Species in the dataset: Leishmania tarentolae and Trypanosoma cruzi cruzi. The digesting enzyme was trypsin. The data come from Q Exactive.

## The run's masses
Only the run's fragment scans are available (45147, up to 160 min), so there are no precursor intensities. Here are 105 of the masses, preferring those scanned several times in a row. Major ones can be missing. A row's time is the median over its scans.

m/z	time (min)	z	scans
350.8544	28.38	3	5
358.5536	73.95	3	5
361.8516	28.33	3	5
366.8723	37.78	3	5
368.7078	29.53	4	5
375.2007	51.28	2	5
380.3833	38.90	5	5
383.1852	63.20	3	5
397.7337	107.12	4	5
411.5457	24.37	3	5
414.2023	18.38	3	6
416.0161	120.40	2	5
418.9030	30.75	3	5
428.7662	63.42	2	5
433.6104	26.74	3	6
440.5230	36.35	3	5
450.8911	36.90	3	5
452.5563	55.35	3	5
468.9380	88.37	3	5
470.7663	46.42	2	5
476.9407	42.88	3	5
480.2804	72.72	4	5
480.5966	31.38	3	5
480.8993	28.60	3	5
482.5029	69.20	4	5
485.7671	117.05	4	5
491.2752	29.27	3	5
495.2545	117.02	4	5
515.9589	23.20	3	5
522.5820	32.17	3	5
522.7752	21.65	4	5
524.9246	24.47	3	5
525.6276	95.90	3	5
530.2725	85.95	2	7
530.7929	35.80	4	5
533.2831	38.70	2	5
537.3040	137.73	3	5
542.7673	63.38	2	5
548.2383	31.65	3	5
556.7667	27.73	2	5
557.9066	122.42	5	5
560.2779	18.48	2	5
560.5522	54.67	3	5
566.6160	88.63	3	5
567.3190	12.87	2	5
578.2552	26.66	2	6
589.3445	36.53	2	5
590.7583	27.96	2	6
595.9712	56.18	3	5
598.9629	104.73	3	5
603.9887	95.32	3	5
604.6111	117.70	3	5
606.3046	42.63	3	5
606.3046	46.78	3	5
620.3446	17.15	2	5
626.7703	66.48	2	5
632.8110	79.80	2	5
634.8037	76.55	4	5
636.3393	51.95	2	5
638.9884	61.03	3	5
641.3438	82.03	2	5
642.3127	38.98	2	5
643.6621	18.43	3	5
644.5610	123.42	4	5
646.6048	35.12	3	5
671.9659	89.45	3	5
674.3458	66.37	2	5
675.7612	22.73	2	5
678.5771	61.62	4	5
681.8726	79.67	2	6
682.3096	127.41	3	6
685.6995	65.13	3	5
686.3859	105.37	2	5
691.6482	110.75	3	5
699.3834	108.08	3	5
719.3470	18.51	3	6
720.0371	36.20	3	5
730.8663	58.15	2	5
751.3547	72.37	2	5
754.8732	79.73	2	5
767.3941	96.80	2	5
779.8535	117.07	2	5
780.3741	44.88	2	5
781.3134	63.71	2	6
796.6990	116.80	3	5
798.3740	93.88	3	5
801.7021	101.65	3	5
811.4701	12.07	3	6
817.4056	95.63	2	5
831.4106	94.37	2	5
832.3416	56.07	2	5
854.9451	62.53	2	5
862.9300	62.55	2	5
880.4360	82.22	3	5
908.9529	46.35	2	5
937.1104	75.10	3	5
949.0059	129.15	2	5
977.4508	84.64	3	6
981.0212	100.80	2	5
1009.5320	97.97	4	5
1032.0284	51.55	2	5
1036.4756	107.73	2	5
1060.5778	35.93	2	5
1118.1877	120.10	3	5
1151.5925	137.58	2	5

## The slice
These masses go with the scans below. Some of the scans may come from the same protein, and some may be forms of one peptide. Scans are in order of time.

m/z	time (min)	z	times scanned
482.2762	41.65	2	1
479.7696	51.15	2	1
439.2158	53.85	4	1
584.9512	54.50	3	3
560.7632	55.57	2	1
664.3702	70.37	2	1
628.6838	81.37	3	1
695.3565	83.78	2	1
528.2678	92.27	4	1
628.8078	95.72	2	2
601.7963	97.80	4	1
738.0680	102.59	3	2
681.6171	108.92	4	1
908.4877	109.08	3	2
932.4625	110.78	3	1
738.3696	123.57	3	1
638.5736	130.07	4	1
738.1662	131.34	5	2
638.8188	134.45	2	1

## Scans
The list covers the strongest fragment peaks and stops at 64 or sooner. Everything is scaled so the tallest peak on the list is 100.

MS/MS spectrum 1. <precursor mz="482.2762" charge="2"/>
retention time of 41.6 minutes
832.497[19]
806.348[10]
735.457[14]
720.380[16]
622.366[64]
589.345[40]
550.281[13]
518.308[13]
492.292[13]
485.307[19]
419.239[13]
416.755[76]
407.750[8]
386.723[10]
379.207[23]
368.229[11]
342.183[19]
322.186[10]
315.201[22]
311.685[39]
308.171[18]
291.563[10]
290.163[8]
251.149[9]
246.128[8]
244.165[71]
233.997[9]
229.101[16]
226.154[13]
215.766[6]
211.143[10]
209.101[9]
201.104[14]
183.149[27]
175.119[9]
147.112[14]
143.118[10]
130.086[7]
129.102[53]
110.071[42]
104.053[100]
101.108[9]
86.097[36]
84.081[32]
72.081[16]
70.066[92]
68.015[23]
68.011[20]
First choice: MPIHAVAPK
Estimated probability: 99%
Could also be: none close
Protein: ATP synthase subunit beta (C3747_137g85, A0A2V2WKF5, Trypanosoma cruzi)
Assignments:
70.066	Imm-P
72.081	Imm-V
84.081	Imm-K-17
86.097	Imm-L/I
101.108	Imm-K
104.053	Imm-M
110.071	Imm-H
129.102	y(1)-18
130.086	y(1)-17
147.112	y(1)
183.149	internal-PI-28
201.104	a(2)
209.101	internal-HA
211.143	internal-PI
226.154	y(2)-18
229.101	b(2)
244.165	y(2)
251.149	internal-IH
308.171	internal-HAV
311.685	y(6)^2+
315.201	y(3)
322.186	internal-IHA
342.183	b(3)
368.229	y(7)^2+
379.207	internal-HAVA
416.755	y(8)^2+
419.239	internal-PIHA
485.307	y(5)
518.308	internal-PIHAV
550.281	b(5)
589.345	internal-PIHAVA
622.366	y(6)
720.380	b(7)
735.457	y(7)
832.497	y(8)

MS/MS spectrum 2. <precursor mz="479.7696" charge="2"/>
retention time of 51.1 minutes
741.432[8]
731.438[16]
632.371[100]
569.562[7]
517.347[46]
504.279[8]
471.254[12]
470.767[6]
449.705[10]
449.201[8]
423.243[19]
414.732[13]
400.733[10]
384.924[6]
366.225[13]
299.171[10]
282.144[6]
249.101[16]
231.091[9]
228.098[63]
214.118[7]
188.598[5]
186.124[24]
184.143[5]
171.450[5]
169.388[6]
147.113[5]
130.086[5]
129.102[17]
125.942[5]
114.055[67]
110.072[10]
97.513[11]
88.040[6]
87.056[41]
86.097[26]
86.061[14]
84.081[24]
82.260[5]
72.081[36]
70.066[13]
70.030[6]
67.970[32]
First choice: (ac)-ANVDLRTK
Estimated probability: 99%
Could also be: none close
Protein: Inosine-5'-monophosphate dehydrogenase (C3747_51g68, A0A2V2WV57, Trypanosoma cruzi)
Assignments:
72.081	Imm-V
84.081	Imm-K-17
86.061	a(1)
86.097	Imm-L/I
87.056	Imm-N
88.040	Imm-D
114.055	b(1)
129.102	y(1)-18
130.086	y(1)-17
147.113	y(1)
186.124	internal-NV-28
214.118	internal-NV
228.098	b(2)
299.171	a(3)
366.225	y(6)^2+
414.732	y(7)-17^2+
423.243	y(7)^2+
470.767	prec-18^2+
471.254	prec-17^2+
517.347	y(4)
632.371	y(5)
731.438	y(6)

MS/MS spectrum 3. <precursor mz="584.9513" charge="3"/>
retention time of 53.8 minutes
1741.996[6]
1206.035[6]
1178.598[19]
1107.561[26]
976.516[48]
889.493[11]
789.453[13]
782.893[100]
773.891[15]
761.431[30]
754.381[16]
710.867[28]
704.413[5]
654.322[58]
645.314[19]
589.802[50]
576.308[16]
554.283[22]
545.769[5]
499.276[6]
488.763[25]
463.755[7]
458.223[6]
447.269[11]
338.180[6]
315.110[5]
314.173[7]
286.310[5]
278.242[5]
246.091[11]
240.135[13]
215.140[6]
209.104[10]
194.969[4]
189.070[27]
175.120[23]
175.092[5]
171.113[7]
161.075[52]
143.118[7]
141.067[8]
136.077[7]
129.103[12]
First choice: GMGSLEAMSQGKESGKR
Estimated probability: 99%
Could also be: none close
Protein: Inosine-5'-monophosphate dehydrogenase (C3747_51g68, A0A2V2WV57, Trypanosoma cruzi)
Assignments:
161.075	a(2)
175.120	y(1)
189.070	b(2)
246.091	b(3)
314.173	internal-LEA
315.110	b(4)-18
447.269	y(4)
488.763	y(9)^2+
545.769	y(10)-17^2+
554.283	y(10)^2+
576.308	y(5)
589.802	y(11)^2+
645.314	y(12)-18^2+
654.322	y(12)^2+
704.413	y(6)
710.867	y(13)^2+
754.381	y(14)^2+
761.431	y(7)
773.891	y(15)-18^2+
782.893	y(15)^2+
889.493	y(8)
976.516	y(9)
1107.561	y(10)
1178.598	y(11)

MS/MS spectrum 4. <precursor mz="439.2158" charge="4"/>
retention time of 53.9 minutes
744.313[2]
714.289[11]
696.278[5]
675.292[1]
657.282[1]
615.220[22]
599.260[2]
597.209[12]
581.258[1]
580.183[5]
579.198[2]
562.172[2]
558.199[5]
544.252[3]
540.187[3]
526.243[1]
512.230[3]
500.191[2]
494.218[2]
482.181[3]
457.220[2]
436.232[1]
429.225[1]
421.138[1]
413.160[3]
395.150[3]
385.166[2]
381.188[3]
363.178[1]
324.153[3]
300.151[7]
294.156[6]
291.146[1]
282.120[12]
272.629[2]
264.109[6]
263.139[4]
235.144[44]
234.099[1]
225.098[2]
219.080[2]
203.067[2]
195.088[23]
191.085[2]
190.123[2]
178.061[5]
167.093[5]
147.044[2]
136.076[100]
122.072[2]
First choice: TATRESRAHC(cam)HNWK
Estimated probability: 15%
Could also be: GMGSLEAMSQGKESGKR picked at isotope +1 (15%); other (70%)
Assignments, assuming the first:
429.225	y(3)-18
744.313	y(5)

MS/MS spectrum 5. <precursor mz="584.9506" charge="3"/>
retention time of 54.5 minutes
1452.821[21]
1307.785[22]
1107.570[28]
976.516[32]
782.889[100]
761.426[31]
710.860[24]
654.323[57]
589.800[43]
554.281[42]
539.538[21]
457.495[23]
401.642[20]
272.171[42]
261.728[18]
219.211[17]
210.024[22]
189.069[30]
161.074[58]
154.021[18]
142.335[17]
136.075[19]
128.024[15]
The same precursor as scan 3. The peaks in common include scan 3's b(2), y(7), y(9), y(10)^2+, y(11)^2+, y(12)^2+, y(13)^2+ and y(15)^2+.
First choice: GMGSLEAMSQGKESGKR
Estimated probability: 90%
Could also be: none close
Protein: Inosine-5'-monophosphate dehydrogenase (C3747_51g68, A0A2V2WV57, Trypanosoma cruzi)
Assignments:
161.074	a(2)
189.069	b(2)
554.281	y(10)^2+
589.800	y(11)^2+
654.323	y(12)^2+
710.860	y(13)^2+
761.426	y(7)
782.889	y(15)^2+
976.516	y(9)

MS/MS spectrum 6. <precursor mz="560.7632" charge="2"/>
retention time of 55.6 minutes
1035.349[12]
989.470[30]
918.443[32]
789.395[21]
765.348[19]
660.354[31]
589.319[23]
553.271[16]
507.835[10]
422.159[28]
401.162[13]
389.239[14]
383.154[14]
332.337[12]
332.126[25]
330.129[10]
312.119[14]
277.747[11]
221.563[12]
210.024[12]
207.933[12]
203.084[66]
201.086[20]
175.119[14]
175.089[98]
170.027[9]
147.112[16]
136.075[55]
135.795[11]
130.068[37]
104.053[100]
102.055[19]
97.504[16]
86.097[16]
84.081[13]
First choice: MAEEAAELEK
Estimated probability: 99%
Could also be: none close
Protein: ATP synthase subunit beta (C3747_137g85, A0A2V2WKF5, Trypanosoma cruzi)
Assignments:
84.081	Imm-K-17
86.097	Imm-L/I
102.055	Imm-E
104.053	Imm-M
147.112	y(1)
175.089	a(2)
201.086	internal-AE
203.084	b(2)
312.119	internal-AEE-18
330.129	internal-AEE
332.126	b(3)
389.239	y(3)
401.162	internal-AEEA
589.319	y(5)
660.354	y(6)
789.395	y(7)
918.443	y(8)
989.470	y(9)

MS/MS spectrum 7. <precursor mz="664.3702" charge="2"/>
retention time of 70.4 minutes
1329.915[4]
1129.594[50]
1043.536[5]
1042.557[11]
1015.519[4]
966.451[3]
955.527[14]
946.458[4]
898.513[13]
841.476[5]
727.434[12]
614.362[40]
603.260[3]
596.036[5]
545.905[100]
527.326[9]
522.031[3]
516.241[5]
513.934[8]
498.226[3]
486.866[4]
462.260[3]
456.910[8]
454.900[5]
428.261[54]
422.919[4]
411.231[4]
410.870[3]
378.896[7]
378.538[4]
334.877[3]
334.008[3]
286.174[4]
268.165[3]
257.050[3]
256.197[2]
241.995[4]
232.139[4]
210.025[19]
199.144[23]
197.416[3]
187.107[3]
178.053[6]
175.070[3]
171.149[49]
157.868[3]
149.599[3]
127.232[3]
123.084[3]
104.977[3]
First choice: VVSSGGNISVPVGR
Estimated probability: 99%
Could also be: none close
Protein: ATP synthase subunit beta (C3747_137g85, A0A2V2WKF5, Trypanosoma cruzi)
Assignments:
171.149	a(2)
175.070	internal-SS
187.107	internal-VS
199.144	b(2)
232.139	y(2)
268.165	b(3)-18
286.174	b(3)
411.231	y(4)-17
428.261	y(4)
527.326	y(5)
614.362	y(6)
727.434	y(7)
841.476	y(8)
898.513	y(9)
955.527	y(10)
1042.557	y(11)
1129.594	y(12)

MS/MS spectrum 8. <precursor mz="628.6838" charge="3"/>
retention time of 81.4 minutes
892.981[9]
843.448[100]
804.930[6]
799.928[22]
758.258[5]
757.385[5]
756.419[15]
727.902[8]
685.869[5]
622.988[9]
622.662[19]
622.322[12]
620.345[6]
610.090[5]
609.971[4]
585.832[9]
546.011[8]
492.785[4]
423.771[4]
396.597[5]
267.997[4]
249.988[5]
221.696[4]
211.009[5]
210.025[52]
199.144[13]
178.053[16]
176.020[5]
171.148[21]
First choice: VVSSGGNISVPVGRETLGR
Estimated probability: 90%
Could also be: none close
Protein: ATP synthase subunit beta (C3747_137g85, A0A2V2WKF5, Trypanosoma cruzi)
Assignments:
171.148	a(2)
199.144	b(2)
492.785	y(9)^2+
585.832	y(11)^2+
727.902	y(14)^2+
756.419	y(15)^2+
799.928	y(16)^2+
843.448	y(17)^2+
892.981	y(18)^2+

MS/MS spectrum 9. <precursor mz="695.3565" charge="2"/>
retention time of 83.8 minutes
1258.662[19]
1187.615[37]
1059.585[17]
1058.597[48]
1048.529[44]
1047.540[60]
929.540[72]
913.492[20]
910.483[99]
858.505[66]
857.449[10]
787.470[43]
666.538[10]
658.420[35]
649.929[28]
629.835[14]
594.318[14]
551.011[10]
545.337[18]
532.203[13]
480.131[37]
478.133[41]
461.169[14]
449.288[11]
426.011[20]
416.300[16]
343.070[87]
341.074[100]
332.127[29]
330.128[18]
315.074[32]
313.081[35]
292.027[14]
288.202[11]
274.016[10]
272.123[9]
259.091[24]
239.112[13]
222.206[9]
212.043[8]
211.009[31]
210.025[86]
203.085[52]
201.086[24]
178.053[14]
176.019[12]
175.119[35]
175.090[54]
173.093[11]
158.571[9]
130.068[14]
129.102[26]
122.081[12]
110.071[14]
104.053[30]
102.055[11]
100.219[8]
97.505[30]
Compared with scan 6, this peptide measures about 269.19 Da heavier. The peaks in common include that scan's b(2) and b(3). Shifted by that mass: scan 6's y(1) to 416.300 (y(3) here), y(3) to 658.420 (y(5) here), y(5) to 858.505 (y(7) here), y(6) to 929.540 (y(8) here), y(7) to 1058.597 (y(9) here).
First choice: MAEEAAELEKLR
Estimated probability: 99%
Could also be: none close
Protein: ATP synthase subunit beta (C3747_137g85, A0A2V2WKF5, Trypanosoma cruzi)
Assignments:
102.055	Imm-E
104.053	Imm-M
175.090	a(2)
175.119	y(1)
203.085	b(2)
272.123	internal-EAA
288.202	y(2)
330.128	internal-AEE
332.127	b(3)
416.300	y(3)
461.169	b(4)
532.203	b(5)
545.337	y(4)
594.318	y(10)^2+
629.835	y(11)^2+
658.420	y(5)
787.470	y(6)
858.505	y(7)
929.540	y(8)
1058.597	y(9)
1187.615	y(10)
1258.662	y(11)

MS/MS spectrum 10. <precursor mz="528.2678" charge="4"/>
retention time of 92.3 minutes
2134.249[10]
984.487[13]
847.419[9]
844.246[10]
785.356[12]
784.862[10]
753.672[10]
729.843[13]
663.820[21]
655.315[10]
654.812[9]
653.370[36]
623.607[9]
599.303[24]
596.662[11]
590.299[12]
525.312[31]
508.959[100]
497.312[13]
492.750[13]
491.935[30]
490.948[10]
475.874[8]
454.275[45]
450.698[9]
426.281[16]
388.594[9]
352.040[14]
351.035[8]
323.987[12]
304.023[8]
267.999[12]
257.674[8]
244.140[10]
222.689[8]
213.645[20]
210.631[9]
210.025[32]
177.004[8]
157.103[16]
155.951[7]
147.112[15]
First choice: RSPIAQMEGGVHSLHSFEK
Estimated probability: 99%
Could also be: none close
Protein: Inosine-5'-monophosphate dehydrogenase (C3747_51g68, A0A2V2WV57, Trypanosoma cruzi)
Assignments:
147.112	y(1)
244.140	b(2)
426.281	a(4)
454.275	b(4)
492.750	y(8)^2+
525.312	b(5)
590.299	y(11)-18^2+
599.303	y(11)^2+
653.370	b(6)
654.812	y(12)-18^2+
655.315	b(18)^3+
663.820	y(12)^2+
784.862	y(14)-17^2+
785.356	y(14)-17^2+ 13C
847.419	y(7)
984.487	y(8)

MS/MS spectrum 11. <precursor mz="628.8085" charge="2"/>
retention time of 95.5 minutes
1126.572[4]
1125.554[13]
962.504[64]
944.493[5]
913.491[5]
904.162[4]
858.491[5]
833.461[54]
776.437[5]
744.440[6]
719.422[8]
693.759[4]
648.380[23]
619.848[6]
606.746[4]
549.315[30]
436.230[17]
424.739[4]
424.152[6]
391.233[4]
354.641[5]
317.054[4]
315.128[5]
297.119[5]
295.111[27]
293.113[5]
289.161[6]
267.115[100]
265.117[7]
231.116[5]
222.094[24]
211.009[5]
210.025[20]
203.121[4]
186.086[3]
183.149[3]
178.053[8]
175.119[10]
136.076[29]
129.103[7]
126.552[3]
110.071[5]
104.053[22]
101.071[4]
First choice: MYEGQVLFNR
Estimated probability: 99%
Could also be: none close
Protein: Inosine-5'-monophosphate dehydrogenase (C3747_51g68, A0A2V2WV57, Trypanosoma cruzi)
Assignments:
101.071	Imm-Q
104.053	Imm-M
136.076	Imm-Y
175.119	y(1)
186.086	internal-GQ
265.117	internal-YE-28
267.115	a(2)
289.161	y(2)
293.113	internal-YE
295.111	b(2)
297.119	internal-EGQ-18
315.128	internal-EGQ
424.152	b(3)
436.230	y(3)
549.315	y(4)
648.380	y(5)
776.437	y(6)
833.461	y(7)
944.493	y(8)-18
962.504	y(8)
1125.554	y(9)

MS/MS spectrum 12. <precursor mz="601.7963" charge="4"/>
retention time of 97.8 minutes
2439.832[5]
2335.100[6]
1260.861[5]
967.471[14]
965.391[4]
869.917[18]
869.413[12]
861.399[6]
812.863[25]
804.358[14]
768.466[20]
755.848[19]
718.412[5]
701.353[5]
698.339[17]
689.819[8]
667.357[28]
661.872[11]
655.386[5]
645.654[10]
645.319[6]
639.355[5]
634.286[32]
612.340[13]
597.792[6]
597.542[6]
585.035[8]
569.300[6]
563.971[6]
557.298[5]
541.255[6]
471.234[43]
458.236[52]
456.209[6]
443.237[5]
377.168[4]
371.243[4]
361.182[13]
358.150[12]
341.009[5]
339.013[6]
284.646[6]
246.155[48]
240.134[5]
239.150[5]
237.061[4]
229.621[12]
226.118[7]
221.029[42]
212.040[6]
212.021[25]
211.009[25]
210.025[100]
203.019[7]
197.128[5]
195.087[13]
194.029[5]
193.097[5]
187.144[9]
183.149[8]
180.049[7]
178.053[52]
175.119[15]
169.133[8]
First choice: HGYLPVLNDKGEVMC(cam)LC(cam)SRR
Estimated probability: 99%
Could also be: none close
Protein: Inosine-5'-monophosphate dehydrogenase (C3747_51g68, A0A2V2WV57, Trypanosoma cruzi)
Assignments:
175.119	y(1)
195.087	b(2)
284.646	b(5)^2+
358.150	b(3)
443.237	a(4)
471.234	b(4)
541.255	y(8)^2+
569.300	b(10)^2+
597.542	prec-17^4+
597.792	prec-17^4+ 13C
634.286	y(10)^2+
645.319	y(16)^3+
645.654	y(16)^3+ 13C
667.357	b(6)
689.819	y(11)-17^2+
698.339	y(11)^2+
755.848	y(12)^2+
804.358	y(13)-17^2+
812.863	y(13)^2+
869.413	y(14)^2+
869.917	y(14)^2+ 13C
967.471	y(16)^2+

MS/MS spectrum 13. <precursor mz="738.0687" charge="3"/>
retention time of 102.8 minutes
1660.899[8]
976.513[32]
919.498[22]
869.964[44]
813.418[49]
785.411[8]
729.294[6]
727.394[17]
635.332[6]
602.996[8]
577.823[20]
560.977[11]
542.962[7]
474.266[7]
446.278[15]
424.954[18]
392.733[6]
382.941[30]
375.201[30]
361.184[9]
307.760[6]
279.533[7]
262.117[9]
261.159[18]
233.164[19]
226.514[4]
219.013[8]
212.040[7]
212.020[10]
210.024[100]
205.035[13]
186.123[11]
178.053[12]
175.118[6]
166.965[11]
First choice: IFNVLGDAIDQRGPVGEKQR
Estimated probability: 90%
Could also be: none close
Protein: ATP synthase subunit beta (C3747_137g85, A0A2V2WKF5, Trypanosoma cruzi)
Assignments:
175.118	y(1)
233.164	a(2)
261.159	b(2)
262.117	internal-FN
361.184	internal-FNV
375.201	b(3)
446.278	a(4)
474.266	b(4)
577.823	y(10)^2+
635.332	y(11)^2+
727.394	y(13)^2+
813.418	y(15)^2+
869.964	y(16)^2+
919.498	y(17)^2+
976.513	y(18)^2+

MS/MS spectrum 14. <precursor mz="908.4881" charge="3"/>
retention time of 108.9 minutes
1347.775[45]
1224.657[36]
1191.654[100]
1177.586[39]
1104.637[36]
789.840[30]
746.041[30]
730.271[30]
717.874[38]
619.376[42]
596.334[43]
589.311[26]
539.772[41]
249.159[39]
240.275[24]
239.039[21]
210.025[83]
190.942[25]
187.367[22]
First choice: YLSEKETVQVAQGVSGTVLDKGSVTK
Estimated probability: 60%
Could also be: other (40%)
Protein: Inosine-5'-monophosphate dehydrogenase (C3747_51g68, A0A2V2WV57, Trypanosoma cruzi), if the peptide is right
Assignments:
249.159	a(2)
539.772	b(9)^2+
589.311	b(10)^2+
596.334	y(12)^2+
619.376	y(6)
1104.637	y(11)
1191.654	y(12)

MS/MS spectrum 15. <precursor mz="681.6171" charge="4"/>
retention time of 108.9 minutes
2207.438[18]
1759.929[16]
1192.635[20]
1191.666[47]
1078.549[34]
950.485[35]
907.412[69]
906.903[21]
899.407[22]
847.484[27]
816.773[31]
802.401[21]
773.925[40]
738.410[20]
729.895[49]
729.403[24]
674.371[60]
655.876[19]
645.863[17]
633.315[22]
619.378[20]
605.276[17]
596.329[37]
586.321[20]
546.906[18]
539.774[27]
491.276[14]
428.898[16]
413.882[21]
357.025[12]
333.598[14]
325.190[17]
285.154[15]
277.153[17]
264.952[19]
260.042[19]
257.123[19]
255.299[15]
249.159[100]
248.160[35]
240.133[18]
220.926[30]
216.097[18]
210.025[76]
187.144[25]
First choice: YLSEKETVQVAQGVSGTVLDKGSVTK
Estimated probability: 90%
Could also be: none close
Protein: Inosine-5'-monophosphate dehydrogenase (C3747_51g68, A0A2V2WV57, Trypanosoma cruzi)
Assignments:
248.160	y(2)
249.159	a(2)
257.123	internal-AQG
277.153	b(2)
285.154	internal-QGV
491.276	y(5)
539.774	b(9)^2+
596.329	y(12)^2+
619.378	y(6)
645.863	y(13)^2+
674.371	y(14)^2+
729.403	y(15)-18^2+
729.895	y(15)-17^2+
738.410	y(15)^2+
773.925	y(16)^2+
847.484	y(8)
950.485	b(8)
1078.549	b(9)
1191.666	y(12)

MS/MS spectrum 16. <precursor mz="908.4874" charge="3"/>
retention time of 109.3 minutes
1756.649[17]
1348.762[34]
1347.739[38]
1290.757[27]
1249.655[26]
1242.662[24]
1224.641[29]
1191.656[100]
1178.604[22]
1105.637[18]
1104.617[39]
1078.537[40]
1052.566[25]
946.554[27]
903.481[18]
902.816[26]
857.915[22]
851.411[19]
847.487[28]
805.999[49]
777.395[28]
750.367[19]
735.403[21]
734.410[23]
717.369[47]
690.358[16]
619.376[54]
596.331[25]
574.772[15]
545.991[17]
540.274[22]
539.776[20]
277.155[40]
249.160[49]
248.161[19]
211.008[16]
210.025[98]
The same neutral mass as scan 15, at another charge and at about the same time. Shared peaks include scan 15's b(2), b(9), b(9)^2+, y(2), y(6), y(8), y(12) and y(12)^2+.
First choice: YLSEKETVQVAQGVSGTVLDKGSVTK
Estimated probability: 99%
Could also be: none close
Protein: Inosine-5'-monophosphate dehydrogenase (C3747_51g68, A0A2V2WV57, Trypanosoma cruzi)
Assignments:
248.161	y(2)
249.160	a(2)
277.155	b(2)
539.776	b(9)^2+
540.274	b(9)^2+ 13C
596.331	y(12)^2+
619.376	y(6)
717.369	b(13)^2+
734.410	y(7)
750.367	b(6)
847.487	y(8)
851.411	b(7)
902.816	prec-17^3+
946.554	y(9)
1078.537	b(9)
1104.617	y(11)
1191.656	y(12)
1347.739	y(14)

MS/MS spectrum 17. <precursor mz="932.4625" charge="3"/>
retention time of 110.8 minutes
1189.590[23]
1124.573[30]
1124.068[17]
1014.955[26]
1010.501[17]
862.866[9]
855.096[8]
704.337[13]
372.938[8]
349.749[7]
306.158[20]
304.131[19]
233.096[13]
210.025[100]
First choice: TMALMGGIGVLHNNC(cam)TVQHQVQMVR picked at isotope +1
Estimated probability: 60%
Could also be: other (40%)
Protein: Inosine-5'-monophosphate dehydrogenase (C3747_51g68, A0A2V2WV57, Trypanosoma cruzi), if the peptide is right
Assignments:
233.096	b(2)
304.131	b(3)
1010.501	y(17)^2+
1124.068	y(20)^2+
1124.573	y(20)^2+ 13C
1189.590	y(21)^2+

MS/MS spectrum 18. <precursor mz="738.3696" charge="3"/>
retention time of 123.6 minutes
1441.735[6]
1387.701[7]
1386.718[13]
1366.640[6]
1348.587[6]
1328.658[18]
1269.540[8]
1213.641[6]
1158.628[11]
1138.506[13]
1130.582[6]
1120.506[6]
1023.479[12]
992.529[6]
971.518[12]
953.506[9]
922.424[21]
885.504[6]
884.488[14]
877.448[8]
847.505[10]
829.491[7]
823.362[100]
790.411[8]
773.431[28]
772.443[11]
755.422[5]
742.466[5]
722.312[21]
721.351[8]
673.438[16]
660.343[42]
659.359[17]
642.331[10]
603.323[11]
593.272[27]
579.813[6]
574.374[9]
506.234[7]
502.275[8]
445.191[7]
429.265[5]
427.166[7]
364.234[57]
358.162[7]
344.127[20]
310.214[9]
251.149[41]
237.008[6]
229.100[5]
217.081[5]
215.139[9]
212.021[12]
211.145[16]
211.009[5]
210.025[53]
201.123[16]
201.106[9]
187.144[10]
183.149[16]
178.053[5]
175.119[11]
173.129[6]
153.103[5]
First choice: LHIPIVSSPMDTVTESEMAR
Estimated probability: 99%
Could also be: none close
Protein: Inosine-5'-monophosphate dehydrogenase (C3747_51g68, A0A2V2WV57, Trypanosoma cruzi)
Assignments:
173.129	internal-TV-28
175.119	y(1)
183.149	internal-IP-28
201.106	internal-PM-28
201.123	internal-TV
211.145	internal-IP
217.081	internal-DT
229.100	internal-PM
251.149	b(2)
310.214	internal-PIV
344.127	internal-PMD
364.234	b(3)
506.234	y(4)
574.374	b(5)
593.272	y(5)
673.438	b(6)
722.312	y(6)
742.466	b(7)-18
823.362	y(7)
829.491	b(8)-18
847.505	b(8)
922.424	y(8)
1023.479	y(9)
1120.506	y(10)-18
1138.506	y(10)
1269.540	y(11)
1348.587	y(12)-18

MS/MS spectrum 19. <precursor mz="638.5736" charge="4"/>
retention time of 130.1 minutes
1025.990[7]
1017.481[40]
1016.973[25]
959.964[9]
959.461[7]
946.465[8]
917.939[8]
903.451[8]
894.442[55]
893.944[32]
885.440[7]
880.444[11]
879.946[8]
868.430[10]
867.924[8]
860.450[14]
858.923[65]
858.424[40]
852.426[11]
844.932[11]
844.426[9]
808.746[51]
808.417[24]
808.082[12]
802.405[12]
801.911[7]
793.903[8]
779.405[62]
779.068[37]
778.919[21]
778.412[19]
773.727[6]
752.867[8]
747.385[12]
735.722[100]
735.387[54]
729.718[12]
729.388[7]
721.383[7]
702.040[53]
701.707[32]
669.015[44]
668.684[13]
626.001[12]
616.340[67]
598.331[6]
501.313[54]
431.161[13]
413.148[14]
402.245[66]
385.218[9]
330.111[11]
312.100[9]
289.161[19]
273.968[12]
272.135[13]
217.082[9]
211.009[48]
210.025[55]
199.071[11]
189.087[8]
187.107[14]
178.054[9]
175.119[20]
First choice: ESMTVERYPIRLEEAMDVLNR
Estimated probability: 99%
Could also be: none close
Protein: Inosine-5'-monophosphate dehydrogenase (C3747_51g68, A0A2V2WV57, Trypanosoma cruzi)
Assignments:
175.119	y(1)
189.087	a(2)
199.071	b(2)-18
217.082	b(2)
272.135	y(2)-17
289.161	y(2)
330.111	b(3)-18
385.218	y(3)-17
402.245	y(3)
431.161	b(4)-18
501.313	y(4)
598.331	y(5)-18
616.340	y(5)
668.684	y(16)^3+
701.707	y(17)^3+
702.040	y(17)^3+ 13C
721.383	y(12)-17^2+
729.388	b(12)-18^2+
735.387	y(18)^3+
735.722	y(18)^3+ 13C
747.385	y(6)
778.412	y(13)^2+
778.919	y(13)^2+ 13C
779.068	y(19)^3+
779.405	y(19)^3+ 13C
793.903	b(13)-18^2+
808.082	y(20)^3+
808.417	y(20)^3+ 13C
808.746	y(20)^3+ 13C2
858.424	b(14)-18^2+
858.923	b(14)-17^2+
893.944	b(15)-18^2+
894.442	b(15)-17^2+
959.461	b(16)-18^2+
959.964	b(16)-17^2+
1016.973	b(17)-18^2+
1017.481	b(17)-17^2+
1025.990	b(17)^2+

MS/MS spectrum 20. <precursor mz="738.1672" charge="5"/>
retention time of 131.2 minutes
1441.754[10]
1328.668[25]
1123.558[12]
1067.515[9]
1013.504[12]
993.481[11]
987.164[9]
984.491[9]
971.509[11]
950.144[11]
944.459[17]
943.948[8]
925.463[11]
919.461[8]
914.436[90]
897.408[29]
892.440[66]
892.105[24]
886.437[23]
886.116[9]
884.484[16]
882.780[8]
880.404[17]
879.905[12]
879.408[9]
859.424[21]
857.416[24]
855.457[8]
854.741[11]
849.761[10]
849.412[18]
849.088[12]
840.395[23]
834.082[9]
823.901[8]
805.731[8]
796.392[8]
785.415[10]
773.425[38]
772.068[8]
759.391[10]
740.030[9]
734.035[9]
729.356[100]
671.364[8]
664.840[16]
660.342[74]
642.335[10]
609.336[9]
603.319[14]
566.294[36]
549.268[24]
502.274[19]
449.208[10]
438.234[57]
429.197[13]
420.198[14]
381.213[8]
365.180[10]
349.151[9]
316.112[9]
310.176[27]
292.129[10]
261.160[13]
First choice: unassigned

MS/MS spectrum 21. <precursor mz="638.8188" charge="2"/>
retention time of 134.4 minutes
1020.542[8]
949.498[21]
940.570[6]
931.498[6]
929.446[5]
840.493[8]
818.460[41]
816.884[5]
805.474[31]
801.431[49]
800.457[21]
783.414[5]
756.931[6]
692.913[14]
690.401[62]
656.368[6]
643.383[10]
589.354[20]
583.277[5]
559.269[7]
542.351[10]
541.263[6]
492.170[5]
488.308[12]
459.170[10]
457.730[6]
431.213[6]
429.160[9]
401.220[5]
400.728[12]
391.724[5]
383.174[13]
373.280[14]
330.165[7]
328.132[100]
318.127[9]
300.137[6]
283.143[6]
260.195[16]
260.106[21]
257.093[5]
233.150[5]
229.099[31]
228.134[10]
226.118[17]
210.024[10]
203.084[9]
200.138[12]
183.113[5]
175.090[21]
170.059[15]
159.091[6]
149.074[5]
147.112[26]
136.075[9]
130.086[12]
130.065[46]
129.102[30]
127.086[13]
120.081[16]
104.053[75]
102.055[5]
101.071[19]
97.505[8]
First choice: C(pyrocam)IAMQTTDLLK
Estimated probability: 75%
Could also be: other (25%)
Protein: ATP synthase subunit beta (C3747_137g85, A0A2V2WKF5, Trypanosoma cruzi), if the peptide is right
Assignments:
101.071	Imm-Q
104.053	Imm-M
129.102	y(1)-18
130.086	y(1)-17
147.112	y(1)
175.090	internal-AM-28
203.084	internal-AM
229.099	a(2)
257.093	b(2)
260.106	internal-MQ
260.195	y(2)
300.137	a(3)
318.127	internal-TTD
328.132	b(3)
330.165	internal-TDL
373.280	y(3)
400.728	y(7)-18^2+
401.220	y(7)-17^2+
431.213	internal-TTDL
459.170	b(4)
488.308	y(4)
589.354	y(5)
690.401	y(6)
800.457	y(7)-18
801.431	y(7)-17
818.460	y(7)
931.498	y(8)-18
949.498	y(8)
1020.542	y(9)

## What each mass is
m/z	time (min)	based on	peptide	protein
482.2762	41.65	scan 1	MPIHAVAPK	ATP synthase subunit beta (A0A2V2WKF5)
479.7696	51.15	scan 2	(ac)-ANVDLRTK	Inosine-5'-monophosphate dehydrogenase (A0A2V2WV57)
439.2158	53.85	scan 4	TATRESRAHC(cam)HNWK (only a guess)	-
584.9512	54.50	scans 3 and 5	GMGSLEAMSQGKESGKR	Inosine-5'-monophosphate dehydrogenase (A0A2V2WV57)
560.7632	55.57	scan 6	MAEEAAELEK	ATP synthase subunit beta (A0A2V2WKF5)
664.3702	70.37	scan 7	VVSSGGNISVPVGR	ATP synthase subunit beta (A0A2V2WKF5)
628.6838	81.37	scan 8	VVSSGGNISVPVGRETLGR	ATP synthase subunit beta (A0A2V2WKF5)
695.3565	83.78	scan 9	MAEEAAELEKLR	ATP synthase subunit beta (A0A2V2WKF5)
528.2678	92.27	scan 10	RSPIAQMEGGVHSLHSFEK	Inosine-5'-monophosphate dehydrogenase (A0A2V2WV57)
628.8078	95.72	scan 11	MYEGQVLFNR	Inosine-5'-monophosphate dehydrogenase (A0A2V2WV57)
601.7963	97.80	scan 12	HGYLPVLNDKGEVMC(cam)LC(cam)SRR	Inosine-5'-monophosphate dehydrogenase (A0A2V2WV57)
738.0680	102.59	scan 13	IFNVLGDAIDQRGPVGEKQR	ATP synthase subunit beta (A0A2V2WKF5)
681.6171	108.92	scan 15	YLSEKETVQVAQGVSGTVLDKGSVTK	Inosine-5'-monophosphate dehydrogenase (A0A2V2WV57)
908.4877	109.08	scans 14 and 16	YLSEKETVQVAQGVSGTVLDKGSVTK	Inosine-5'-monophosphate dehydrogenase (A0A2V2WV57)
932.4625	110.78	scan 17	TMALMGGIGVLHNNC(cam)TVQHQVQMVR picked at isotope +1 (uncertain)	Inosine-5'-monophosphate dehydrogenase (A0A2V2WV57), if the peptide is right
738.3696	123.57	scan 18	LHIPIVSSPMDTVTESEMAR	Inosine-5'-monophosphate dehydrogenase (A0A2V2WV57)
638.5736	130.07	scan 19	ESMTVERYPIRLEEAMDVLNR	Inosine-5'-monophosphate dehydrogenase (A0A2V2WV57)
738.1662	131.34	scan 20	unknown	-
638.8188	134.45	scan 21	C(pyrocam)IAMQTTDLLK (uncertain)	ATP synthase subunit beta (A0A2V2WKF5), if the peptide is right

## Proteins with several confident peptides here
- Scans 1, 6, 7, 8, 9 and 13: 6 peptides of ATP synthase subunit beta (C3747_137g85, A0A2V2WKF5, Trypanosoma cruzi). These scans cover residues 99-146 and 496-507 of its 518 residues. Scan 21 may belong here too.
- Scans 2, 3, 5, 10, 11, 12, 15, 16, 18 and 19: 8 peptides of Inosine-5'-monophosphate dehydrogenase (C3747_51g68, A0A2V2WV57, Trypanosoma cruzi). These scans cover residues 2-9, 57-76, 177-197, 200-219, 407-449 and 477-505 of its 512 residues. Scans 14 and 17 may belong here too.